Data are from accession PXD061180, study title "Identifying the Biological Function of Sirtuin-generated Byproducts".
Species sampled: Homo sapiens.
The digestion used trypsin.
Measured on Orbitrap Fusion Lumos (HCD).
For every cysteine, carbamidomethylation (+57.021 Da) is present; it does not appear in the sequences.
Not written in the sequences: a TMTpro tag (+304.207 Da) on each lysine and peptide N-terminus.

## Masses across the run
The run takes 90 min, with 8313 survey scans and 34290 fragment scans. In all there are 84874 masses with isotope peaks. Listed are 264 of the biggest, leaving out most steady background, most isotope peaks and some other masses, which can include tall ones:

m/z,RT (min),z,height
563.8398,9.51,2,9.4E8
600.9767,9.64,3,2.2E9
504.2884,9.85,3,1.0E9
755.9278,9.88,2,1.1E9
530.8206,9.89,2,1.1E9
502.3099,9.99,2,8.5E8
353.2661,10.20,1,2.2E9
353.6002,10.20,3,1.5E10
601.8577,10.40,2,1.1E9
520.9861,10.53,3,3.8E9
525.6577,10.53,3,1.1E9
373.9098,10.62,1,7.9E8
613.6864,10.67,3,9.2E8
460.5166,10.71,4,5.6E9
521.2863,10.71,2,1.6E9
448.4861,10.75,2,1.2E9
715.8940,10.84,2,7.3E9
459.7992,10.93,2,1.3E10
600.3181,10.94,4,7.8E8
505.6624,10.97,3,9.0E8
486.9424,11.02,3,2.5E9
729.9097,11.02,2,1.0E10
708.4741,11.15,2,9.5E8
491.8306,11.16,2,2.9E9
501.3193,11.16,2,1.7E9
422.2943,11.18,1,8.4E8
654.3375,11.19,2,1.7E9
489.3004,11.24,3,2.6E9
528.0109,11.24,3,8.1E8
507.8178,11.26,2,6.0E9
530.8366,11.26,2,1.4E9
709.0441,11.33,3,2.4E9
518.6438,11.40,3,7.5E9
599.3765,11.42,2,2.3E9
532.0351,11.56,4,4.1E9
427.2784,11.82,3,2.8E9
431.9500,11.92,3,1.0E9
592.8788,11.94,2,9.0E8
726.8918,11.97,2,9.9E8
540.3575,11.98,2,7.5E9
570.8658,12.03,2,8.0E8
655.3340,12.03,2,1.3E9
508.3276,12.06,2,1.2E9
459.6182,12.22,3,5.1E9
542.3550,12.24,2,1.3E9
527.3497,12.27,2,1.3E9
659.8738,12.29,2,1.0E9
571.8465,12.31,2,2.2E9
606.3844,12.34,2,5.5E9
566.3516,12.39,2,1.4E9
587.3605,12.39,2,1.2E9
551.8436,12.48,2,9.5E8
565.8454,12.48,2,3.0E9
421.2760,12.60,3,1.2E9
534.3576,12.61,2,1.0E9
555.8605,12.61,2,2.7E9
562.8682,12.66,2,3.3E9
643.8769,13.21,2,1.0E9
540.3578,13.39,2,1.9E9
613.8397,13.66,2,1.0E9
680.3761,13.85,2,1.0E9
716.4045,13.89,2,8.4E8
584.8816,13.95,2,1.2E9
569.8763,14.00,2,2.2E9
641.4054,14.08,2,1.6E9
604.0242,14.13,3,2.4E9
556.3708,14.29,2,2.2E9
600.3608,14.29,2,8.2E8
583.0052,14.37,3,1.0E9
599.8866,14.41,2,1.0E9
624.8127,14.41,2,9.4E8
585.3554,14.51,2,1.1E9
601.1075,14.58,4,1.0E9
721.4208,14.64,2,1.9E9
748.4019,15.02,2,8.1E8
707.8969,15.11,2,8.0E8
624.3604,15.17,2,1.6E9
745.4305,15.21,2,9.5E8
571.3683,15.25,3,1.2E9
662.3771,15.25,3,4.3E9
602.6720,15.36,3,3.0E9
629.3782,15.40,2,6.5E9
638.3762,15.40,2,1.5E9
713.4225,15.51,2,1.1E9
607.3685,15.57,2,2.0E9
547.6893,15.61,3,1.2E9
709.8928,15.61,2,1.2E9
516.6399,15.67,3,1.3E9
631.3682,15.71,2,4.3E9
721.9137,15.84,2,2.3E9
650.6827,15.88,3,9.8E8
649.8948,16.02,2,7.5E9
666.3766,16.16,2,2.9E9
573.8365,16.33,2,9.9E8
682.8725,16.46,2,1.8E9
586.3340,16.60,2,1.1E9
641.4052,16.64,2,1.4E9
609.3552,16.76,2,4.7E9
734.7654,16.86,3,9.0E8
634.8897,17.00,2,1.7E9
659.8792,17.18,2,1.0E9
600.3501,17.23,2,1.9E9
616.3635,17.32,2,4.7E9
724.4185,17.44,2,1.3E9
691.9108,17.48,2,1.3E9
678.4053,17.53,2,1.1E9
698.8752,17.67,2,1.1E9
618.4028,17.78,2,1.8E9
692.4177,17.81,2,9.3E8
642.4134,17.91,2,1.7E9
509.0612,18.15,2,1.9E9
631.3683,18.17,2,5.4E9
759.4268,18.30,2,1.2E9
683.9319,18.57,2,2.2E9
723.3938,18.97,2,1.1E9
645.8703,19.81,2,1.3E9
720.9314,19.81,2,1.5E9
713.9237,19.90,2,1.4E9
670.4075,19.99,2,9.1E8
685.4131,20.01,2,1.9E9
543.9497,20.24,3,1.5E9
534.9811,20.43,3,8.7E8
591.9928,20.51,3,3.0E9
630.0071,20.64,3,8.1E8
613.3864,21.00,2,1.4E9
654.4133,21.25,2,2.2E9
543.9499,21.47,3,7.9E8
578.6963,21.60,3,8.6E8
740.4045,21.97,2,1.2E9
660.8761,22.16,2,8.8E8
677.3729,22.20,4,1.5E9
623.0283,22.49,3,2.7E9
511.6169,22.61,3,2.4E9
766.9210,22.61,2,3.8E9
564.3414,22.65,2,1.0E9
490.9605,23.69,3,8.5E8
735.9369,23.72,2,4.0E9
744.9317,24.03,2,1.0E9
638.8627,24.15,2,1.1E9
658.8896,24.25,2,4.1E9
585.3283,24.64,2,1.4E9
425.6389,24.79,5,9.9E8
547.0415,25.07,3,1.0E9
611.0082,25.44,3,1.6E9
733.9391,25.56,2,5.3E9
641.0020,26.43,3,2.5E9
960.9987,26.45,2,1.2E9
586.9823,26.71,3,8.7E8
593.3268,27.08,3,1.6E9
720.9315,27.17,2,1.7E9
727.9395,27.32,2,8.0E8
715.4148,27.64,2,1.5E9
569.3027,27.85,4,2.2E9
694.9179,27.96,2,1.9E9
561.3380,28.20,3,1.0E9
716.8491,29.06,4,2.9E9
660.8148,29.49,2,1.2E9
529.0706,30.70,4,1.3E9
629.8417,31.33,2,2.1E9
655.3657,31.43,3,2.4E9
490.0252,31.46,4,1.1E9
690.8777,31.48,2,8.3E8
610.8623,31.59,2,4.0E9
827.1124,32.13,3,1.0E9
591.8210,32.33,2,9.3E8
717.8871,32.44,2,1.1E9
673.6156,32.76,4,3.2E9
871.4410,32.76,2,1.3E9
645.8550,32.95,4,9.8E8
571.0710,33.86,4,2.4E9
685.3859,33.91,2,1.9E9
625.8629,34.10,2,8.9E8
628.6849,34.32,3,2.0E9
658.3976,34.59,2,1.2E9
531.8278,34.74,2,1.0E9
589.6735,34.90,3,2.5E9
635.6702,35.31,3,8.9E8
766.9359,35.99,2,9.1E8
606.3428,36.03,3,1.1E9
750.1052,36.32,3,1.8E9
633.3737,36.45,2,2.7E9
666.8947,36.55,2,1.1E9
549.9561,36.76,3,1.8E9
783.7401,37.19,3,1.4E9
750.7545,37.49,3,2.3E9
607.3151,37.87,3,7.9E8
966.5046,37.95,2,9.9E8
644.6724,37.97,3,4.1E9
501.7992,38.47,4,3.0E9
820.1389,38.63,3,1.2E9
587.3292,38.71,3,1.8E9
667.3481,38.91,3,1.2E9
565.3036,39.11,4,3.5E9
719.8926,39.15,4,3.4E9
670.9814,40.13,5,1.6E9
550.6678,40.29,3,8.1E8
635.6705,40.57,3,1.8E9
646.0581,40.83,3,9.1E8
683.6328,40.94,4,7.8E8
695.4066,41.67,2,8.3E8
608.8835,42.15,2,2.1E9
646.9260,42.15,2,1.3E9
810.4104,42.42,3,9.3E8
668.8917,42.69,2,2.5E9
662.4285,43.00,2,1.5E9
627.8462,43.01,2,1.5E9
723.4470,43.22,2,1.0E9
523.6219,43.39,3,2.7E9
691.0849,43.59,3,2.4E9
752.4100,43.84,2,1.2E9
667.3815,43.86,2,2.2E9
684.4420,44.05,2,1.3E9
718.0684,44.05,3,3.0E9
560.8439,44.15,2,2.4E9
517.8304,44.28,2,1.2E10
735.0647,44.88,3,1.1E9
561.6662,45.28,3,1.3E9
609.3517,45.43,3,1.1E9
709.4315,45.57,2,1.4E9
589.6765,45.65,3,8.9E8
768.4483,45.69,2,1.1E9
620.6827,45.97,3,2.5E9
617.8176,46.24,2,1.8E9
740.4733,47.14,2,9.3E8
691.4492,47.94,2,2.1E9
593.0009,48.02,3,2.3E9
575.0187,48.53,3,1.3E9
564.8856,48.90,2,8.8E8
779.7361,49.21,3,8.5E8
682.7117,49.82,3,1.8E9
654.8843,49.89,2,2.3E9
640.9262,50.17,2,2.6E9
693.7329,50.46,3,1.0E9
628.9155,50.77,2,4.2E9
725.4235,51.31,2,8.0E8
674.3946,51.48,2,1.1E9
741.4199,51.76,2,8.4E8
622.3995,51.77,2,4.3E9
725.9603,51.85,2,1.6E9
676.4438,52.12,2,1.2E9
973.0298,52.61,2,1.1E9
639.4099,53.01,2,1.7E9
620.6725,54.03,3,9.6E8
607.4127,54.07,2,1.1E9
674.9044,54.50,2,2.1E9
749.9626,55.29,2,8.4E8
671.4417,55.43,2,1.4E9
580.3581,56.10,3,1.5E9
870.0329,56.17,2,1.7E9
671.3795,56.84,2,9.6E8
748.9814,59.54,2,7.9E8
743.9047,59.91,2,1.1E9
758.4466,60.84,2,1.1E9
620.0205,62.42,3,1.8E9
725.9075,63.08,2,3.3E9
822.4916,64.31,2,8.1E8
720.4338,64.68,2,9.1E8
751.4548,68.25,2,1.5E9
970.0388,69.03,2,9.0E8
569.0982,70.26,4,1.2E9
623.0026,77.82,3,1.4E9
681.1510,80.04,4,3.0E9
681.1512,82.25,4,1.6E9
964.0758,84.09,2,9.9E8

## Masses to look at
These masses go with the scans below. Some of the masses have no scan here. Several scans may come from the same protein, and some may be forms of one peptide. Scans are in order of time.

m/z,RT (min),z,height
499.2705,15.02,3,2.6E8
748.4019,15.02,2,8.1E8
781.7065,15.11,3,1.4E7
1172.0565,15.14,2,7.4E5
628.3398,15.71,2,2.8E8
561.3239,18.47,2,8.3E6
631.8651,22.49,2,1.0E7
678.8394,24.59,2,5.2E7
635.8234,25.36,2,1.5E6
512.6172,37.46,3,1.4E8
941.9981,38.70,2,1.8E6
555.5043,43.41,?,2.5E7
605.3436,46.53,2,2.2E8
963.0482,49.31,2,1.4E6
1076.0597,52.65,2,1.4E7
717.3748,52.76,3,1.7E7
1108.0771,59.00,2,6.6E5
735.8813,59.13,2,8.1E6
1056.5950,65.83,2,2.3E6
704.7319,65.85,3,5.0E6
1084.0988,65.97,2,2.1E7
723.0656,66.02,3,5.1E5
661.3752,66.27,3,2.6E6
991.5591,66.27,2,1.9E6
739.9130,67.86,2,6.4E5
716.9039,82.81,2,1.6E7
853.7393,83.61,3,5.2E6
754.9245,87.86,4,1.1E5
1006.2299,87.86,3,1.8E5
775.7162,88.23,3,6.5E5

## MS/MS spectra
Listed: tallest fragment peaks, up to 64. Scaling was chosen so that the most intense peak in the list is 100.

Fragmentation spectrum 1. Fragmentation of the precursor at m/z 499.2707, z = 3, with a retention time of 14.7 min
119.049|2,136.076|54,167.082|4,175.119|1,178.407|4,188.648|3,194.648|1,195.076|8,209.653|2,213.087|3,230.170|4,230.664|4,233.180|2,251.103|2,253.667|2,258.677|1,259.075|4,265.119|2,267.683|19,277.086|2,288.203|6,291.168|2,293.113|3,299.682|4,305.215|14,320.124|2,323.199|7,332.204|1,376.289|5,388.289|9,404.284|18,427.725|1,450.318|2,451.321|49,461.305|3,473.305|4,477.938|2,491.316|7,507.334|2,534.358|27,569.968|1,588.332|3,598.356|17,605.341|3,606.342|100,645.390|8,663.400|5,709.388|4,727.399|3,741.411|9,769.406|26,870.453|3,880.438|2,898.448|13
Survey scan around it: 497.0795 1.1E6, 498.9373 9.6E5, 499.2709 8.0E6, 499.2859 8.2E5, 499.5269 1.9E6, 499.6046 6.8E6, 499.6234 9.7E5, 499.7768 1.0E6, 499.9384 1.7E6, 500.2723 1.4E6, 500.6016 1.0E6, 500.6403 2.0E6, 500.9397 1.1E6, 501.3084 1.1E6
ID: VSDYEM[Oxidation]K - 99%
Source protein: Proliferating cell nuclear antigen (PCNA, P12004)
Peak annotations:
136.076,imm Y
259.075,int EM[Oxidation]-H2O
265.119,int YE-CO
267.683,y2-CH4SO²⁺
277.086,int EM[Oxidation]
291.168,y2-NH3²⁺
293.113,int YE
299.682,y2²⁺
305.215,cleaved tag
376.289,a1
404.284,b1
451.321,y1
473.305,b2-H2O
477.938,precursor-CH4SO³⁺
491.316,b2
534.358,y2-CH4SO
588.332,b3-H2O
598.356,y2
606.342,b3
663.400,y3-CH4SO
709.388,y3-H2O
727.399,y3
741.411,a4
769.406,b4
870.453,a5
880.438,b5-H2O
898.448,b5

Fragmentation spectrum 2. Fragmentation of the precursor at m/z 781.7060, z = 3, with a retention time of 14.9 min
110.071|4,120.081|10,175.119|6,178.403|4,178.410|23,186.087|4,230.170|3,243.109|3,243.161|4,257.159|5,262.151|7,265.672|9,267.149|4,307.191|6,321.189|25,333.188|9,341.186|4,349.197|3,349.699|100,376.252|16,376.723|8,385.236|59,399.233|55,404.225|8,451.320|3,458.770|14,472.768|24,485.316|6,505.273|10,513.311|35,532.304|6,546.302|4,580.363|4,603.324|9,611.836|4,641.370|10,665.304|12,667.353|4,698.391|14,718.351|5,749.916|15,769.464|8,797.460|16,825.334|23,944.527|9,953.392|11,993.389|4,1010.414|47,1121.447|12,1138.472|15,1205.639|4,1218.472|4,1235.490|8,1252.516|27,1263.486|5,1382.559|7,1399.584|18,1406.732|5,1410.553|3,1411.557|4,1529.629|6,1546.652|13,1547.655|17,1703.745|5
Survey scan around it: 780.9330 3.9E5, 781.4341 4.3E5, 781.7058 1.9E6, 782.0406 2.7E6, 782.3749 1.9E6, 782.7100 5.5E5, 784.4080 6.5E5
ID: AHQGVFFNQGQCCTAASR - 99%
Source protein: Retinaldehyde dehydrogenase 3 (ALDH1A3, P47895)
Peak annotations:
110.071,imm H
120.081,imm F
175.119,y1
186.087,int QG
243.109,int NQ
257.159,b2²⁺
262.151,y2
321.189,b3²⁺
333.188,y3
341.186,b4-NH3²⁺
349.699,b4²⁺
376.252,b1
399.233,b5²⁺
404.225,y4
472.768,b6²⁺
485.316,a2
505.273,y5
513.311,b2
546.302,b7²⁺
603.324,b8²⁺
641.370,b3
665.304,y6
667.353,b9²⁺
698.391,b4
769.464,a5
797.460,b5
825.334,y7
944.527,b6
953.392,y8
993.389,y9-NH3
1010.414,y9
1121.447,y10-NH3
1138.472,y10
1205.639,b8
1235.490,y11-NH3
1252.516,y11
1382.559,y12-NH3
1399.584,y12
1529.629,y13-NH3
1546.652,y13
1547.655,y13 13C

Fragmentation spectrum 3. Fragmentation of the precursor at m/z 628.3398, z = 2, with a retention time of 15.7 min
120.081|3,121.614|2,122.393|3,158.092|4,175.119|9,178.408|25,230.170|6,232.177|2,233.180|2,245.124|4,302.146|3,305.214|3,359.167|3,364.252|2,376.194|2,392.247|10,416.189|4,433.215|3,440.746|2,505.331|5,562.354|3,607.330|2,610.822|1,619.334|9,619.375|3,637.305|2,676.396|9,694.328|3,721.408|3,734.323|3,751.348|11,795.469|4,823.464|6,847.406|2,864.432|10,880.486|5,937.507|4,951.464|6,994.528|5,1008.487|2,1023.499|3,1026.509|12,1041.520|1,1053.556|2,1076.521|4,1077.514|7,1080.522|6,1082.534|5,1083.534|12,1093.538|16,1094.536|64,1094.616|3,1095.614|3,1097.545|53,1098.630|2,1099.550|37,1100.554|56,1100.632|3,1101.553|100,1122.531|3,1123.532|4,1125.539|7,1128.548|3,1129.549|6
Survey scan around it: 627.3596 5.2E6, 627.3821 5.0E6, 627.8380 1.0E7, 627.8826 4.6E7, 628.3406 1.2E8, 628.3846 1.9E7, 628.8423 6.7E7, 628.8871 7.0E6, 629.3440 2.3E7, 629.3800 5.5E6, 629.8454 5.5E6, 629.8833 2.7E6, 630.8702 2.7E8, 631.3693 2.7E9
ID: SLGGGFGGGSR - 99%
Source protein: Keratin, type I cytoskeletal 9 (KRT9, P35527) (or a close relative), a common contaminant
Peak annotations:
120.081,imm F
158.092,y1-NH3
175.119,y1
245.124,y2-NH3
302.146,y3-NH3
305.214,cleaved tag
359.167,y4-NH3
364.252,a1
376.194,y4
392.247,b1
416.189,y5-NH3
433.215,y5
505.331,b2
562.354,b3
619.334,precursor-H2O²⁺
619.375,b4
637.305,y7
676.396,b5
694.328,y8
734.323,y9-NH3
751.348,y9
795.469,a6
823.464,b6
847.406,y10-NH3
864.432,y10
880.486,b7
937.507,b8
994.528,b9

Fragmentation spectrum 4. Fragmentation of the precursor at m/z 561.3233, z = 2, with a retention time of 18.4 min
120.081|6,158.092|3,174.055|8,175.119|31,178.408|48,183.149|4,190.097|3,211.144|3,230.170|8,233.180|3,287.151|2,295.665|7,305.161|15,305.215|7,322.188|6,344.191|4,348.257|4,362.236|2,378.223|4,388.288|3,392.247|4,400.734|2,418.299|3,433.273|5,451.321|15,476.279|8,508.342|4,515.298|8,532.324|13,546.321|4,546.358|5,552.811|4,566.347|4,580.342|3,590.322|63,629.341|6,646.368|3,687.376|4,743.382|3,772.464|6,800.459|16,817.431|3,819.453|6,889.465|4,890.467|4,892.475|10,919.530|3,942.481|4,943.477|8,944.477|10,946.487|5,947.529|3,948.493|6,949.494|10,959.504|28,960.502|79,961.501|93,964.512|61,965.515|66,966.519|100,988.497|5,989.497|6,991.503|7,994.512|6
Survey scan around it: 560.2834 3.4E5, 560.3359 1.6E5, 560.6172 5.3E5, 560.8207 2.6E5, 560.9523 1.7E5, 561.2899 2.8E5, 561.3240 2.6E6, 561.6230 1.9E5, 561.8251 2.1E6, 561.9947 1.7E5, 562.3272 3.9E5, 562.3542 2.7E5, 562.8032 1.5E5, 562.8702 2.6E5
ID: GNNPIFR - 99%
Source protein: Delta(24)-sterol reductase (DHCR24, Q15392)
Peak annotations:
120.081,imm F
158.092,y1-NH3
175.119,y1
305.161,y2-NH3
305.215,cleaved tag
322.188,y2
362.236,b1
476.279,b2
515.298,y4-NH3
532.324,y4
552.811,precursor-NH3²⁺
590.322,b3
629.341,y5-NH3
646.368,y5
687.376,b4
743.382,y6-NH3
772.464,a5
800.459,b5
919.530,a6
947.529,b6

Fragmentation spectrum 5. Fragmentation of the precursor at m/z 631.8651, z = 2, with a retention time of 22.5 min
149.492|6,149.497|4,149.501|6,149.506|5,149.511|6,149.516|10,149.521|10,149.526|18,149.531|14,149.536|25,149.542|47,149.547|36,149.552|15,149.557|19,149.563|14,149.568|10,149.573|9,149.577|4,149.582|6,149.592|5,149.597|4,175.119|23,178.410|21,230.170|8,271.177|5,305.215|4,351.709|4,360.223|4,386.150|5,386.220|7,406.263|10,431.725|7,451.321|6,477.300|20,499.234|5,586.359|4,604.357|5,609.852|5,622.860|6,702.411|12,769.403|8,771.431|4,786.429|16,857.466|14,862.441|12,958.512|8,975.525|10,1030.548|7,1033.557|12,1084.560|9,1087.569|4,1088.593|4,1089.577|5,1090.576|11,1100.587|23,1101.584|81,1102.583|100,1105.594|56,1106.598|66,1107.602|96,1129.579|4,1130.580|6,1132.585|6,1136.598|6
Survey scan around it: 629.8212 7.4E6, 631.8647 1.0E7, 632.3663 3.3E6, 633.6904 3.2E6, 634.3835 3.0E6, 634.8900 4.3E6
ID: TAPQCLLR - 90%
Source protein: Ubiquitin-conjugating enzyme E2 Z (UBE2Z, Q9H832)
Peak annotations:
175.119,y1
271.177,y2-NH3
305.215,cleaved tag
406.263,b1
477.300,b2
622.860,precursor-H2O²⁺
702.411,b4
769.403,y6-NH3
786.429,y6
857.466,y7
862.441,b5
975.525,b6

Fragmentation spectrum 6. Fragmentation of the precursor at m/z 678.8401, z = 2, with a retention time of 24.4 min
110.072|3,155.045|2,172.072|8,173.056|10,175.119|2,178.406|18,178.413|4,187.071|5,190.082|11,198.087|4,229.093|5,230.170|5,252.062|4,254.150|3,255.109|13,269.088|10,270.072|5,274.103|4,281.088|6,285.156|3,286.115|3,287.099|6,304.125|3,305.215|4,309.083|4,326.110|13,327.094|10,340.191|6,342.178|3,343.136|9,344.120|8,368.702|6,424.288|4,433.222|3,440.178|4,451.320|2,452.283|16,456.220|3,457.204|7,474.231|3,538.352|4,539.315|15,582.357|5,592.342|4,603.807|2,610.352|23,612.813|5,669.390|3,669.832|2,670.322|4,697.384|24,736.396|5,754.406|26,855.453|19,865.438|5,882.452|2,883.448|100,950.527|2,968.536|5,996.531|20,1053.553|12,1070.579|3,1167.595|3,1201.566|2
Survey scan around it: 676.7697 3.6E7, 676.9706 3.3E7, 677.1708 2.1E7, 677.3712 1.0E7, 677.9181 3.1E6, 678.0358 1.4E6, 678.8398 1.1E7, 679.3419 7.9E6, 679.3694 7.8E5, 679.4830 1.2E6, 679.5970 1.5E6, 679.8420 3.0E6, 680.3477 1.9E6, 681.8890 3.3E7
ID: FSASGELGNGN - 99%
Source protein: Proliferating cell nuclear antigen (PCNA, P12004)
Peak annotations:
172.072,y2-H2O
173.056,y2-NH3
187.071,int GE
190.082,y2
229.093,int GNG
274.103,int SGE
285.156,int LGN
286.115,y3-H2O
287.099,y3-NH3
304.125,y3
305.215,cleaved tag
342.178,int LGNG
343.136,y4-H2O
344.120,y4-NH3
424.288,a1
452.283,b1
457.204,y5-NH3
474.231,y5
539.315,b2
582.357,a3
592.342,b3-H2O
610.352,b3
669.390,a4
669.832,precursor-H2O²⁺
670.322,precursor-NH3²⁺
697.384,b4
736.396,b5-H2O
754.406,b5
855.453,a6
865.438,b6-H2O
883.448,b6
968.536,a7
996.531,b7
1053.553,b8
1167.595,b9

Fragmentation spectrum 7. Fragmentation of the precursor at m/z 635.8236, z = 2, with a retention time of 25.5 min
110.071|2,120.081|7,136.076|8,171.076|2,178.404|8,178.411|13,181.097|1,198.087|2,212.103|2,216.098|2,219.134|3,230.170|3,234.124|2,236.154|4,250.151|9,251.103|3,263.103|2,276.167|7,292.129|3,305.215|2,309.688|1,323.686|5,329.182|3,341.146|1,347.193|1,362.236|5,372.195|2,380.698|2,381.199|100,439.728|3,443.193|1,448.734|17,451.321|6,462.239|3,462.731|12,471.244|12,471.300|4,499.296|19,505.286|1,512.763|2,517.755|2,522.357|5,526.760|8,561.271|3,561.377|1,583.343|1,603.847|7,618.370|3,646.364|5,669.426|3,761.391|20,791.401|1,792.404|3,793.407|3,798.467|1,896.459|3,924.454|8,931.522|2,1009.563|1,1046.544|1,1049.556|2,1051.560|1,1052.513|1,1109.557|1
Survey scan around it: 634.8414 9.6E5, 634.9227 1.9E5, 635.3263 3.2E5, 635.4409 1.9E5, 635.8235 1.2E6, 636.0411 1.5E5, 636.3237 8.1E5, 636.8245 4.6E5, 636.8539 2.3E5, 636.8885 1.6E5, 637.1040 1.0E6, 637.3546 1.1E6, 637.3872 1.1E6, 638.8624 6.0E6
ID: GHFDYQSL - 98%
Source protein: Ubiquitin-conjugating enzyme E2 Z (UBE2Z, Q9H832)
Peak annotations:
110.071,imm H
120.081,imm F
136.076,imm Y
198.087,int QS-H2O
216.098,int QS
219.134,y2
263.103,int FD
292.129,int YQ
305.215,cleaved tag
329.182,y3-H2O
347.193,y3
362.236,b1
372.195,b4-H2O²⁺
381.199,b4²⁺
462.731,b5²⁺
471.300,a2
499.296,b2
517.755,b6-H2O²⁺
526.760,b6²⁺
561.271,b7-H2O²⁺
618.370,a3
646.364,b3
761.391,b4
896.459,a5
924.454,b5
1052.513,b6

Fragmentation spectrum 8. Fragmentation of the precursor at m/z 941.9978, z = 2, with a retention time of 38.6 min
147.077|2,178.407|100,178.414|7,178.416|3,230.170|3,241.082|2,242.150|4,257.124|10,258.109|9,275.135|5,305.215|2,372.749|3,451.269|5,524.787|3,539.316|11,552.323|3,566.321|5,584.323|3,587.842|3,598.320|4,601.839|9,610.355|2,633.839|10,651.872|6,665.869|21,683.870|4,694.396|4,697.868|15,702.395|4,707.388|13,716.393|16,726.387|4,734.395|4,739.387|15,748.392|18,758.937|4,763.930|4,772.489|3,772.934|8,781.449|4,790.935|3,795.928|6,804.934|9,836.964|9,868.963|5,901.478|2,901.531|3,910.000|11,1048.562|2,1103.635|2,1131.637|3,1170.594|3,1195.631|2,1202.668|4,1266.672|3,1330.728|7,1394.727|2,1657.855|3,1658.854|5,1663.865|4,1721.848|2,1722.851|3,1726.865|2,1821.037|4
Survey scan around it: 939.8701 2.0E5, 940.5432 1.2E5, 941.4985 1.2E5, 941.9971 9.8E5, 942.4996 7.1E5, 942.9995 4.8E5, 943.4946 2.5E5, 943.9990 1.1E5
ID: unassigned

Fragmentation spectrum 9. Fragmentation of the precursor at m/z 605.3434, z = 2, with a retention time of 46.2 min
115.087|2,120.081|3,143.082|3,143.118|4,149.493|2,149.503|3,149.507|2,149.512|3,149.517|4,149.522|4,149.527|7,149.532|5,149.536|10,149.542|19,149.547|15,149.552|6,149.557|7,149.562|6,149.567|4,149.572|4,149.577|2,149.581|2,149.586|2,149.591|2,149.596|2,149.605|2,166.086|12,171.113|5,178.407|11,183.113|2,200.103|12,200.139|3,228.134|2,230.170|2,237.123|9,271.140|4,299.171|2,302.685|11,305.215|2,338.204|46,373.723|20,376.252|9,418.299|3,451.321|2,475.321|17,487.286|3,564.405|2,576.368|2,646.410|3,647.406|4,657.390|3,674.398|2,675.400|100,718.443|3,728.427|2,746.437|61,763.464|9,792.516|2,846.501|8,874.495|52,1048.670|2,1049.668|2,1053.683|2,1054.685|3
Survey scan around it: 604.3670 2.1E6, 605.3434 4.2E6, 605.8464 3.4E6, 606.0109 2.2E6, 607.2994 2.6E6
ID: AVEAAQVAF - 99%
Source protein: Retinaldehyde dehydrogenase 3 (ALDH1A3, P47895)
Peak annotations:
115.087,int AA-CO
120.081,imm F
143.082,int AA
143.118,int VA-CO
166.086,y1
171.113,int VA
200.103,int AQ
200.139,int QV-CO
228.134,int QV
237.123,y2
271.140,int AAQ
299.171,int AQV
305.215,cleaved tag
376.252,b1
475.321,b2
576.368,a3
647.406,a4
657.390,b4-H2O
675.400,b4
718.443,a5
728.427,b5-H2O
746.437,b5
846.501,a6
874.495,b6

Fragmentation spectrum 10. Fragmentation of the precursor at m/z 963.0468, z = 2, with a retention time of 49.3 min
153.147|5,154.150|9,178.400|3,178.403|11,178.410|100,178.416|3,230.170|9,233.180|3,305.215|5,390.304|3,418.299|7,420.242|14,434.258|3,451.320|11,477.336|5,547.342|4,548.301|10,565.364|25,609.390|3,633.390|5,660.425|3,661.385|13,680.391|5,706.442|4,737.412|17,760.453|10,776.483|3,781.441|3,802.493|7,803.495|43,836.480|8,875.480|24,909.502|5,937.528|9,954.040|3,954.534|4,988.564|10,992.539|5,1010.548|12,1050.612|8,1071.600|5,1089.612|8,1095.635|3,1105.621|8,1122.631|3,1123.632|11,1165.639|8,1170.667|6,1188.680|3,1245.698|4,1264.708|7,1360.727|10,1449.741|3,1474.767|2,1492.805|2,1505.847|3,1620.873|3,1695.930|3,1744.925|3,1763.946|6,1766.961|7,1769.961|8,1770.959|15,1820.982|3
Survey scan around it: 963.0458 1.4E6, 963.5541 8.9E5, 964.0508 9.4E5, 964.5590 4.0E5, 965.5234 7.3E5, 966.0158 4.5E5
ID: DQIVDLTVGN[Deamidated]NK - 99%
Source protein: Keratin, type I cytoskeletal 9 (KRT9, P35527) (or a close relative), a common contaminant
Peak annotations:
305.215,cleaved tag
420.242,b1
451.320,y1
548.301,b2
565.364,y2
633.390,a3
661.385,b3
680.391,y3
737.412,y4
760.453,b4
836.480,y5
875.480,b5
937.528,y6
954.040,precursor-H2O²⁺
954.534,precursor-NH3²⁺
988.564,b6
1050.612,y7
1071.600,b7-H2O
1089.612,b7
1165.639,y8
1170.667,b8-H2O
1188.680,b8
1245.698,b9
1264.708,y9
1360.727,b10
1474.767,b11
1505.847,y11

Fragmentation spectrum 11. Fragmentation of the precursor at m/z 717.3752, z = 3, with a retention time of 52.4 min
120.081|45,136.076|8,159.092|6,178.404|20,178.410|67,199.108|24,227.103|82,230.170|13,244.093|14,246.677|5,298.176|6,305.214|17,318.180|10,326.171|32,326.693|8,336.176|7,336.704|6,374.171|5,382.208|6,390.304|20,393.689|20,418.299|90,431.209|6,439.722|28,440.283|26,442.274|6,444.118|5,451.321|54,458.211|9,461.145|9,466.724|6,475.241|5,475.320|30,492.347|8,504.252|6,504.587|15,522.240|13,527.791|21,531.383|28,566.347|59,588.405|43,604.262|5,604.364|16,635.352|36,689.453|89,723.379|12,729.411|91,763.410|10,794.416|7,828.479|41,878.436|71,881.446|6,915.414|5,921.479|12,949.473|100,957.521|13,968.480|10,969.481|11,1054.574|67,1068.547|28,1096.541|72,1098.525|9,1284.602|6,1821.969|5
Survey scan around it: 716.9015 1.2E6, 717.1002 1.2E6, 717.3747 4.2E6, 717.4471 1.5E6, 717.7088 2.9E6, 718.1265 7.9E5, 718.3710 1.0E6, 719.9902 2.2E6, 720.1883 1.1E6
ID: LGCQDAFPEVYDK - 99%
Source protein: Delta(24)-sterol reductase (DHCR24, Q15392)
Peak annotations:
120.081,imm F
136.076,imm Y
199.108,int PE-CO
227.103,int PE
244.093,int QD
305.214,cleaved tag
326.171,int PEV
374.171,int FPE
390.304,a1
418.299,b1
451.321,y1
461.145,int GCQD
475.320,b2
527.791,y6²⁺
566.347,y2
604.262,int PEVYD
635.352,b3
729.411,y3
763.410,b4
828.479,y4
878.436,b5
921.479,a6
949.473,b6
957.521,y5
1054.574,y6
1068.547,a7
1096.541,b7

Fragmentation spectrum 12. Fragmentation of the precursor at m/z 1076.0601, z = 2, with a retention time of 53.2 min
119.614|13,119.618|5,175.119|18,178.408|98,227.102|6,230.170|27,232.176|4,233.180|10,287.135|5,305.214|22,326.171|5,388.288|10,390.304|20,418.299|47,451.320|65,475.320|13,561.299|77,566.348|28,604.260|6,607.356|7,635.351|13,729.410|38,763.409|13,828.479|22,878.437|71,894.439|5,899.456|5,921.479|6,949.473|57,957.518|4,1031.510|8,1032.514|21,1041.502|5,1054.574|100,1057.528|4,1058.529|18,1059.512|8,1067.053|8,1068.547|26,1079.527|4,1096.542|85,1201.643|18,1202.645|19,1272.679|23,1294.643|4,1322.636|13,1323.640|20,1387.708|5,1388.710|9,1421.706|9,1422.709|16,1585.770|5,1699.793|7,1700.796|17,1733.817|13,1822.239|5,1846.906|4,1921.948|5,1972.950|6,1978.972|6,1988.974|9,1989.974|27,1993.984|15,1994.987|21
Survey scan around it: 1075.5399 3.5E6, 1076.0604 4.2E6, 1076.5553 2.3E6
ID: LGCQDAFPEVYDK picked at isotope +1 - 99%
Source protein: Delta(24)-sterol reductase (DHCR24, Q15392)
Peak annotations:
227.102,int PE
305.214,cleaved tag
326.171,int PEV
390.304,a1
418.299,b1
451.320,y1
475.320,b2
566.348,y2
604.260,int PEVYD
607.356,a3
635.351,b3
729.410,y3
763.409,b4
828.479,y4
878.437,b5
921.479,a6
949.473,b6
957.518,y5
1054.574,y6
1067.053,precursor-NH3²⁺
1068.547,a7
1096.542,b7
1201.643,y7
1202.645,y7 13C
1272.679,y8
1294.643,a9
1322.636,b9
1323.640,b9 13C
1387.708,y9
1388.710,y9 13C
1421.706,b10
1422.709,b10 13C
1699.793,b12
1700.796,b12 13C

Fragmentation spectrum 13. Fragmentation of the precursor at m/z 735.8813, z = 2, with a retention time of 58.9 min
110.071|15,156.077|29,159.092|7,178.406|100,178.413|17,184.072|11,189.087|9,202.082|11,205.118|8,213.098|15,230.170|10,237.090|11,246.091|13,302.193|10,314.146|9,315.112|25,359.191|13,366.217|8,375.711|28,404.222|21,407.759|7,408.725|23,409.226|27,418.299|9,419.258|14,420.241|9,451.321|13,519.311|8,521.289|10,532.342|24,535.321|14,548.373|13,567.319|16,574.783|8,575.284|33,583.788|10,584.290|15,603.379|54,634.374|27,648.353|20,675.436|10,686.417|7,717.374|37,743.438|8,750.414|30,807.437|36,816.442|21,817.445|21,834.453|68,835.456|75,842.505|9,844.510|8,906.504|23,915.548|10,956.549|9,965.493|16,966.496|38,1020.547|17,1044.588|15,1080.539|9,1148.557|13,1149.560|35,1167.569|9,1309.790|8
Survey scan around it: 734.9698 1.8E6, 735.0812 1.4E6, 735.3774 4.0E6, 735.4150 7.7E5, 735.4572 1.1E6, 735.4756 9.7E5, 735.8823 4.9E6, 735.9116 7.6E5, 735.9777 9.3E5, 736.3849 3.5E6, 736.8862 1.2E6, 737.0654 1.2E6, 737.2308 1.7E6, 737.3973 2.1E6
ID: NLAM[Oxidation]GVNLTSM - 99%
Source protein: Proliferating cell nuclear antigen (PCNA, P12004)
Peak annotations:
237.090,y2
419.258,b1
532.342,b2
603.379,b3
686.417,b4-CH4SO
743.438,b5-CH4SO
750.414,b4
807.437,b5
842.505,b6-CH4SO
906.504,b6
956.549,b7-CH4SO
1020.547,b7

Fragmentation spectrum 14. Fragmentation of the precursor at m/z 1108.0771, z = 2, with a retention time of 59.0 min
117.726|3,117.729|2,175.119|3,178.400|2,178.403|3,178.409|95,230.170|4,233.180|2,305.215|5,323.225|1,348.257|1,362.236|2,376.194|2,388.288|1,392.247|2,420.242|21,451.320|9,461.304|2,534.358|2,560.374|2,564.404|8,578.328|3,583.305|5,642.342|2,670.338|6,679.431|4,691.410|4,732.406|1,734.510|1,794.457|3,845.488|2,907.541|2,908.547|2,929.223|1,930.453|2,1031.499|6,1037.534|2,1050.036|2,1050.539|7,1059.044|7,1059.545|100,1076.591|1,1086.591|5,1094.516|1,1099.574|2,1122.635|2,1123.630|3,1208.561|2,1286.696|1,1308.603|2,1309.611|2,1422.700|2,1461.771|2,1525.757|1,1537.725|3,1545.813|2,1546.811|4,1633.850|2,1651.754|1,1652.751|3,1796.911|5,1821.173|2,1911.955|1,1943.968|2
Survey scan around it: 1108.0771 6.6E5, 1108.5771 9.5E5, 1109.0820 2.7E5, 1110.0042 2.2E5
ID: N[Deamidated]YSPYYNTIDDLK - 99%
Source protein: Keratin, type I cytoskeletal 9 (KRT9, P35527) (or a close relative), a common contaminant
Peak annotations:
305.215,cleaved tag
392.247,a1
420.242,b1
451.320,y1
564.404,y2
583.305,b2
642.342,a3
670.338,b3
679.431,y3
794.457,y4
907.541,y5
908.547,y5 13C
930.453,b5
1122.635,y7
1308.603,b8
1309.611,b8 13C
1545.813,y10
1546.811,y10 13C
1651.754,b11
1652.751,b11 13C

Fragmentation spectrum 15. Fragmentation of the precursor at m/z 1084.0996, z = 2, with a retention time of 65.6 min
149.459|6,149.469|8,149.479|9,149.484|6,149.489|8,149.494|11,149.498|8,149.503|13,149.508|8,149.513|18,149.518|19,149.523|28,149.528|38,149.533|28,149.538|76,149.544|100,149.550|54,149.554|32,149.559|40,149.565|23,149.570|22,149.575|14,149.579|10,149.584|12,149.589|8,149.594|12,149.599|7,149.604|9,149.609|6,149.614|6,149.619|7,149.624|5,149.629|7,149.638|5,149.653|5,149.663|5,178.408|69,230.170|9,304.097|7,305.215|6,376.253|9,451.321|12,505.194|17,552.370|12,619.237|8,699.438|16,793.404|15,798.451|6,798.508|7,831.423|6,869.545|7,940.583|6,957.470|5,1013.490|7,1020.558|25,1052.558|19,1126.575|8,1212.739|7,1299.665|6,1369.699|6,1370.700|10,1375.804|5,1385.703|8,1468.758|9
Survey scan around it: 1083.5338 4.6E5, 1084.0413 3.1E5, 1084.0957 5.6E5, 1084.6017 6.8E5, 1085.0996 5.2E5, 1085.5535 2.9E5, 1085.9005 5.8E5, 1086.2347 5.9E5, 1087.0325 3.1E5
ID: ANSTDYGLTAAVFTK - 90%
Source protein: Retinaldehyde dehydrogenase 3 (ALDH1A3, P47895)
Peak annotations:
305.215,cleaved tag
376.253,b1
451.321,y1
552.370,y2
699.438,y3
793.404,b5
798.508,y4
869.545,y5
940.583,y6
1013.490,b7
1126.575,b8
1369.699,b11
1468.758,b12

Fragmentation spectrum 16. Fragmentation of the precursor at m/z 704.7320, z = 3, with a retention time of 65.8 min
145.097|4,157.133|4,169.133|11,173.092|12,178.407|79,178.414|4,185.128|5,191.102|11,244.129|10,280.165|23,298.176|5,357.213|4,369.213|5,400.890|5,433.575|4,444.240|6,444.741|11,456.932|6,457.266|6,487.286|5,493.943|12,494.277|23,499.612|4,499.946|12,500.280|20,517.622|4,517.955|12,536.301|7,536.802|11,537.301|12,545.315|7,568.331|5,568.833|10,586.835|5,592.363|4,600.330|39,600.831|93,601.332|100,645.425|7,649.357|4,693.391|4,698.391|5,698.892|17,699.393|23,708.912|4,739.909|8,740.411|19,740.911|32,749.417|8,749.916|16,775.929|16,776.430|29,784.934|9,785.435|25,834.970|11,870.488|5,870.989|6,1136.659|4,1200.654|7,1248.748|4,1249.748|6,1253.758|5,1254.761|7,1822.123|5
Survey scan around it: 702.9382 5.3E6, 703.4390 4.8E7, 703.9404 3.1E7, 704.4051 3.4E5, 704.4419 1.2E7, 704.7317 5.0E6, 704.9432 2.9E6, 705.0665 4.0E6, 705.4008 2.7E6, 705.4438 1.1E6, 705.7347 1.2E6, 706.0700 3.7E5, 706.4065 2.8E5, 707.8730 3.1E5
ID: M[Oxidation]QLHGIAQPVTAVALATA - 85%
Source protein: GA-binding protein alpha chain (GABPA, Q06546)
Peak annotations:
173.092,y2-H2O
191.102,y2
244.129,y3-H2O
357.213,y4-H2O
444.240,b5²⁺
536.301,b7²⁺
600.330,b8²⁺
693.391,b3
698.391,b10²⁺
739.909,b11-H2O²⁺

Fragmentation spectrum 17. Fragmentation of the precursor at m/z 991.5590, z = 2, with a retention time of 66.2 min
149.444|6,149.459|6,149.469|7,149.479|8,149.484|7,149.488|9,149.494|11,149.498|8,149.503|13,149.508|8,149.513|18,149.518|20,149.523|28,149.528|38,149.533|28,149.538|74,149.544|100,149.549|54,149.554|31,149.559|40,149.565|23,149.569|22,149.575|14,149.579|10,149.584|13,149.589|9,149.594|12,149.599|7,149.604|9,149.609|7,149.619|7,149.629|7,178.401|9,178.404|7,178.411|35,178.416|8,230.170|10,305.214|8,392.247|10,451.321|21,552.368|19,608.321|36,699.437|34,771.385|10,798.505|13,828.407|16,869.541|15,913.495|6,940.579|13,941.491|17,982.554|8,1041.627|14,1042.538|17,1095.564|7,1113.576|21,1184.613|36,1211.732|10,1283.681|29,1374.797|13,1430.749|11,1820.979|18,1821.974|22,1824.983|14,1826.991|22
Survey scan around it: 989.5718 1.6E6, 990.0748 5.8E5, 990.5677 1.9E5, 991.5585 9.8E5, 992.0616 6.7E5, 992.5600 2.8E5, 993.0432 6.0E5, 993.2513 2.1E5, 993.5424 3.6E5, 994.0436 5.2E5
Against scan 15, the neutral mass is about 185.08 Da lighter. The peaks in common include that scan's y1, y2, y3, y4, y5 and y6. Moved by the same mass: scan 15's b5 to 608.321 (b3 here), b7 to 828.407 (b5 here), b8 to 941.491 (b6 here), b11 to 1184.613 (b9 here), b12 to 1283.681 (b10 here).
ID: STDYGLTAAVFTK - 99%
Source protein: Retinaldehyde dehydrogenase 3 (ALDH1A3, P47895)
Peak annotations:
305.214,cleaved tag
392.247,b1
451.321,y1
552.368,y2
608.321,b3
699.437,y3
771.385,b4
798.505,y4
828.407,b5
869.541,y5
913.495,a6
940.579,y6
941.491,b6
982.554,precursor-H2O²⁺
1041.627,y7
1042.538,b7
1095.564,b8-H2O
1113.576,b8
1184.613,b9
1211.732,y9
1283.681,b10
1374.797,y10
1430.749,b11

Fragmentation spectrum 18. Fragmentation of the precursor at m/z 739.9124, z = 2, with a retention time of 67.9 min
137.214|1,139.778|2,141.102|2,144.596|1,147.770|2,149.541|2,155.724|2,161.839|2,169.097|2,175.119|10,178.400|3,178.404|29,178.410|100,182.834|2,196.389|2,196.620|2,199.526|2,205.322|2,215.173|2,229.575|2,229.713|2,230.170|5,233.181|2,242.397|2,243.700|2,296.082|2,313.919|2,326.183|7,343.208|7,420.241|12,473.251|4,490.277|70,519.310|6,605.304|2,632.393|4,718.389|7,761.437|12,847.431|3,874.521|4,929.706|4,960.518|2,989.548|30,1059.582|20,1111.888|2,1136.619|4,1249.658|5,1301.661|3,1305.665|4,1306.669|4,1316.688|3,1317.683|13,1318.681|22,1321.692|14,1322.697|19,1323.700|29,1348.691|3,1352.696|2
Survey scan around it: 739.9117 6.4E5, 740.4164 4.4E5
ID: DVLEIDFPAR - 99%
Source protein: E3 ubiquitin-protein ligase FANCL (FANCL, Q9NW38)
Peak annotations:
141.102,int PA-CO
169.097,int PA
175.119,y1
326.183,y3-NH3
343.208,y3
420.241,b1
473.251,y4-NH3
490.277,y4
519.310,b2
605.304,y5
632.393,b3
718.389,y6
761.437,b4
847.431,y7
874.521,b5
960.518,y8
989.548,b6
1059.582,y9
1136.619,b7

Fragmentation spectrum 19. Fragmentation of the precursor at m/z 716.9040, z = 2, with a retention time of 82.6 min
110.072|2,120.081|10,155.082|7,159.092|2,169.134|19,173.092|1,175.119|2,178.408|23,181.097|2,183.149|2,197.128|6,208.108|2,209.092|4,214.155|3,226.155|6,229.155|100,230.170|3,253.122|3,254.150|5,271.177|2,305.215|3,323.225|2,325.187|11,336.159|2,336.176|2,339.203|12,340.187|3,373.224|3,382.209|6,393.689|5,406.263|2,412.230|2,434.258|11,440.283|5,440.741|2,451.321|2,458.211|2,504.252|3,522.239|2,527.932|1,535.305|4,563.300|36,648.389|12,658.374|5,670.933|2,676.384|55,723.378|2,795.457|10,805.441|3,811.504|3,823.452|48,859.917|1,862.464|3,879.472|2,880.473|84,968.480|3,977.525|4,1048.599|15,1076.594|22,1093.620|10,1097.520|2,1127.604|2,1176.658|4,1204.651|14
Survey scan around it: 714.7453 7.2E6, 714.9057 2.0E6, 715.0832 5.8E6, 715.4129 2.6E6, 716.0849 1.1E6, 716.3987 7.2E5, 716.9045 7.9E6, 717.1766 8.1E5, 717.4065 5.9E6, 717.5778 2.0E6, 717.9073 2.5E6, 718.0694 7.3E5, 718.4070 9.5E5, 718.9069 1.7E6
ID: EEIFGPVQPI - 85%; else EEIFGPVQPL - 10%
I/L variants: identical fragment masses.
Source protein: Retinaldehyde dehydrogenase 3 (ALDH1A3, P47895) (or a close relative)
Peak annotations, taking the likeliest candidate:
120.081,imm F
155.082,int GP
169.134,int PV-CO
197.128,int PV
229.155,y2
254.150,int GPV
305.215,cleaved tag
325.187,int PVQ
339.203,y3-H2O
340.187,y3-NH3
382.209,int GPVQ
406.263,a1
434.258,b1
535.305,a2
563.300,b2
648.389,a3
658.374,b3-H2O
676.384,b3
795.457,a4
805.441,b4-H2O
823.452,b4
862.464,b5-H2O
880.473,b5
977.525,b6
1048.599,a7
1076.594,b7
1176.658,a8
1204.651,b8

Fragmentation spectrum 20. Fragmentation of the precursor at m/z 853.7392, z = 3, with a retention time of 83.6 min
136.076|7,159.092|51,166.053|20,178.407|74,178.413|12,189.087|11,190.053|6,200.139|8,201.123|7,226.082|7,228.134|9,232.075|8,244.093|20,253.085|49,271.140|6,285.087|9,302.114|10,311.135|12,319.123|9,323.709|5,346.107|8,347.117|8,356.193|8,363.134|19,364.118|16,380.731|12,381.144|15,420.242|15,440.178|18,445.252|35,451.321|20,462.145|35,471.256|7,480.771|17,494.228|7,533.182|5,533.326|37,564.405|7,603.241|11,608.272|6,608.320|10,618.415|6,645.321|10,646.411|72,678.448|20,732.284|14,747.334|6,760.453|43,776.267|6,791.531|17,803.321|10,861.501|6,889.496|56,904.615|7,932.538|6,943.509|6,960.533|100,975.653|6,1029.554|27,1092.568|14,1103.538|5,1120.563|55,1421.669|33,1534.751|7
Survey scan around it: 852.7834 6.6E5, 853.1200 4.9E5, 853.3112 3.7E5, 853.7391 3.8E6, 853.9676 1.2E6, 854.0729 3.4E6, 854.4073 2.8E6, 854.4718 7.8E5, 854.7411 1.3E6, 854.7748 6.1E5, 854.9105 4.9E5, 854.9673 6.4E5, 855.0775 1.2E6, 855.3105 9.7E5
ID: DLINEACWDISSSGVNLQSM[Oxidation] - 99%
Source protein: Proliferating cell nuclear antigen (PCNA, P12004)
Peak annotations:
159.092,imm W
166.053,y1
189.087,y2-CH4SO
200.139,int IN-CO
201.123,int IS
226.082,int NE-H2O
228.134,int IN
232.075,int AC
244.093,int NE
253.085,y2
271.140,int GVN
302.114,int WD
319.123,int SSSG
347.117,int CW
356.193,int NLQ
363.134,y3-H2O
364.118,y3-NH3
381.144,y3
420.242,b1
462.145,int CWD
494.228,y4
533.182,int ACWD
533.326,b2
608.272,y5
618.415,a3
646.411,b3
747.334,y7-NH3
760.453,b4
861.501,a5
889.496,b5
932.538,a6
943.509,b6-NH3
960.533,b6
1092.568,a7
1103.538,b7-NH3
1120.563,b7
1421.669,b9
1534.751,b10

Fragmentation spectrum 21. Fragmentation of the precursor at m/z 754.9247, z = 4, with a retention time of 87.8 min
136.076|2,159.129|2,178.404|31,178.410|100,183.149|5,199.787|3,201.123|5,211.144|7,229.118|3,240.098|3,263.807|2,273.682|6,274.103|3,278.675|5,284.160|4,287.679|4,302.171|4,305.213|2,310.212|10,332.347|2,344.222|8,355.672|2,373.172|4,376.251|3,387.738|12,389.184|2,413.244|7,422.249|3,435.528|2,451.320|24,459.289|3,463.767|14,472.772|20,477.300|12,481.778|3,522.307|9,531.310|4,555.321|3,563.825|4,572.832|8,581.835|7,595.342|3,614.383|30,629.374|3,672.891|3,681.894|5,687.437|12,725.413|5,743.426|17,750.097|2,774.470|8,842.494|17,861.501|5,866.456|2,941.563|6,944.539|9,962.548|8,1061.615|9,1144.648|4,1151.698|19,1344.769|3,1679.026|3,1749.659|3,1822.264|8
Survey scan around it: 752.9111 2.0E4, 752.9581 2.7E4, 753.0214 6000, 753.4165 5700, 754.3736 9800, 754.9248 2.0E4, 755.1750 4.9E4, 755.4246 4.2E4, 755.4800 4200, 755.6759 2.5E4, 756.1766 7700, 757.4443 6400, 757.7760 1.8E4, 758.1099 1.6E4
ID: ATPLSSTVTLSMSADVPLVVEYK - 99%
Source protein: Proliferating cell nuclear antigen (PCNA, P12004)
Peak annotations:
136.076,imm Y
274.103,int SAD
284.160,int TVT-H2O
302.171,int TVT
305.213,cleaved tag
310.212,int VPL
373.172,int SADV
376.251,b1
451.320,y1
459.289,b2-H2O
477.300,b2
614.383,y2
687.437,b4
725.413,y3-H2O
743.426,y3
774.470,b5
842.494,y4
861.501,b6
941.563,y5
944.539,b7-H2O
962.548,b7
1061.615,b8
1144.648,b9-H2O
1151.698,y7
1344.769,b11-H2O

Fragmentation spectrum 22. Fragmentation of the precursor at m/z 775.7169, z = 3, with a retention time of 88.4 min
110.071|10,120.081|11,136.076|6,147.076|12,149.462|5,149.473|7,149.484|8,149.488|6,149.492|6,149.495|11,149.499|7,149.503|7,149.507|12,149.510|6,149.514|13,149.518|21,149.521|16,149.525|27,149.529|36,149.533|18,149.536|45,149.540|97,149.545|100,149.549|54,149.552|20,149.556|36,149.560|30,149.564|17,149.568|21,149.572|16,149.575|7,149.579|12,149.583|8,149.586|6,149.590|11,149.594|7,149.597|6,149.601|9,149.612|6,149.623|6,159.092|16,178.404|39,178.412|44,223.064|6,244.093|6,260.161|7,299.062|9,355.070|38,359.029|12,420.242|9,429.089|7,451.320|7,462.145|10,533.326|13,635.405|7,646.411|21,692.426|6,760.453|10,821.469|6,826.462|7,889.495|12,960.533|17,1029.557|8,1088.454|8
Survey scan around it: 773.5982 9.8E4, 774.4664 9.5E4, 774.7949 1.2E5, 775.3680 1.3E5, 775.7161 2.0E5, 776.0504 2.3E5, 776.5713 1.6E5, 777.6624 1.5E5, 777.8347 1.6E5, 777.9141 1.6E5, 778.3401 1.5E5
Against scan 20, the neutral mass is about 234.07 Da lighter. Recurring here: that scan's b1, b2, b3, b4, b5 and b6. Moved by the same mass: that scan's y3 to 147.076 (y1 here), y4 to 260.161 (y2 here).
ID: DLINEACWDISSSGVNLQ - 90%
Source protein: Proliferating cell nuclear antigen (PCNA, P12004)
Peak annotations:
147.076,y1
159.092,imm W
260.161,y2
420.242,b1
533.326,b2
646.411,b3
760.453,b4
889.495,b5
960.533,b6

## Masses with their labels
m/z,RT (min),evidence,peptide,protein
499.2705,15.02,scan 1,VSDYEM[Oxidation]K,PCNA
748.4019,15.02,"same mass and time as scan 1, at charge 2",VSDYEM[Oxidation]K,PCNA
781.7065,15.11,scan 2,AHQGVFFNQGQCCTAASR,ALDH1A3
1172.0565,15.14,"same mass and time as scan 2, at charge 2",AHQGVFFNQGQCCTAASR,ALDH1A3
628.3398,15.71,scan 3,SLGGGFGGGSR,"KRT9 (or a close relative), a contaminant"
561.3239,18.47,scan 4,GNNPIFR,DHCR24
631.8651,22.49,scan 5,TAPQCLLR,UBE2Z
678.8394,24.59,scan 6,FSASGELGNGN,PCNA
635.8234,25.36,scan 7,GHFDYQSL,UBE2Z
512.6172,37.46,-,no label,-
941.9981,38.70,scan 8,no label,-
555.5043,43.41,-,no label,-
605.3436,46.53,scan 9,AVEAAQVAF,ALDH1A3
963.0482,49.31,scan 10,DQIVDLTVGN[Deamidated]NK,"KRT9 (or a close relative), a contaminant"
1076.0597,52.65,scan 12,LGCQDAFPEVYDK picked at isotope +1,DHCR24
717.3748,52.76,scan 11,LGCQDAFPEVYDK,DHCR24
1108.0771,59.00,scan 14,N[Deamidated]YSPYYNTIDDLK,"KRT9 (or a close relative), a contaminant"
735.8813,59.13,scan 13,NLAM[Oxidation]GVNLTSM,PCNA
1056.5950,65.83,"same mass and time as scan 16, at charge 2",M[Oxidation]QLHGIAQPVTAVALATA,GABPA
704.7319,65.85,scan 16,M[Oxidation]QLHGIAQPVTAVALATA,GABPA
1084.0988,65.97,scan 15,ANSTDYGLTAAVFTK,ALDH1A3
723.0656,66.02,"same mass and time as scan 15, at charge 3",ANSTDYGLTAAVFTK,ALDH1A3
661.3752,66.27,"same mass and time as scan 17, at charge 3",STDYGLTAAVFTK,ALDH1A3
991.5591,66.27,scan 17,STDYGLTAAVFTK,ALDH1A3
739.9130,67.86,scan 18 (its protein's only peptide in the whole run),DVLEIDFPAR,FANCL (rests on one peptide)
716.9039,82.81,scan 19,EEIFGPVQPI,ALDH1A3 (or a close relative)
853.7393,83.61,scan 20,DLINEACWDISSSGVNLQSM[Oxidation],PCNA
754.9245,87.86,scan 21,ATPLSSTVTLSMSADVPLVVEYK,PCNA
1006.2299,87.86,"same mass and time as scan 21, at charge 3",ATPLSSTVTLSMSADVPLVVEYK,PCNA
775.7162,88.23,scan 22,DLINEACWDISSSGVNLQ,PCNA

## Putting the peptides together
- Scans 1, 6, 13, 20, 21 and 22: 6 peptides of Proliferating cell nuclear antigen (PCNA, P12004). These scans cover residues 21-40, 65-75, 111-117, 169-179 and 218-240 of its 261 residues.
- Scans 2, 9, 15, 17 and 19: 5 peptides of Retinaldehyde dehydrogenase 3 (ALDH1A3, P47895). These scans cover residues 74-82, 302-319, 410-419 and 432-446 of its 512 residues. 1 of the peptides could also come from a close relative.
- Scans 3, 10 and 14: 3 peptides of Keratin, type I cytoskeletal 9 (KRT9, P35527), a common contaminant. These scans cover residues 85-95 and 200-224 of its 623 residues.
- Scans 4, 11 and 12: 2 peptides of Delta(24)-sterol reductase (DHCR24, Q15392). These scans cover residues 346-352 and 497-509 of its 516 residues.
- Scans 5 and 7: 2 peptides of Ubiquitin-conjugating enzyme E2 Z (UBE2Z, Q9H832). These scans cover residues 96-103 and 306-313 of its 354 residues.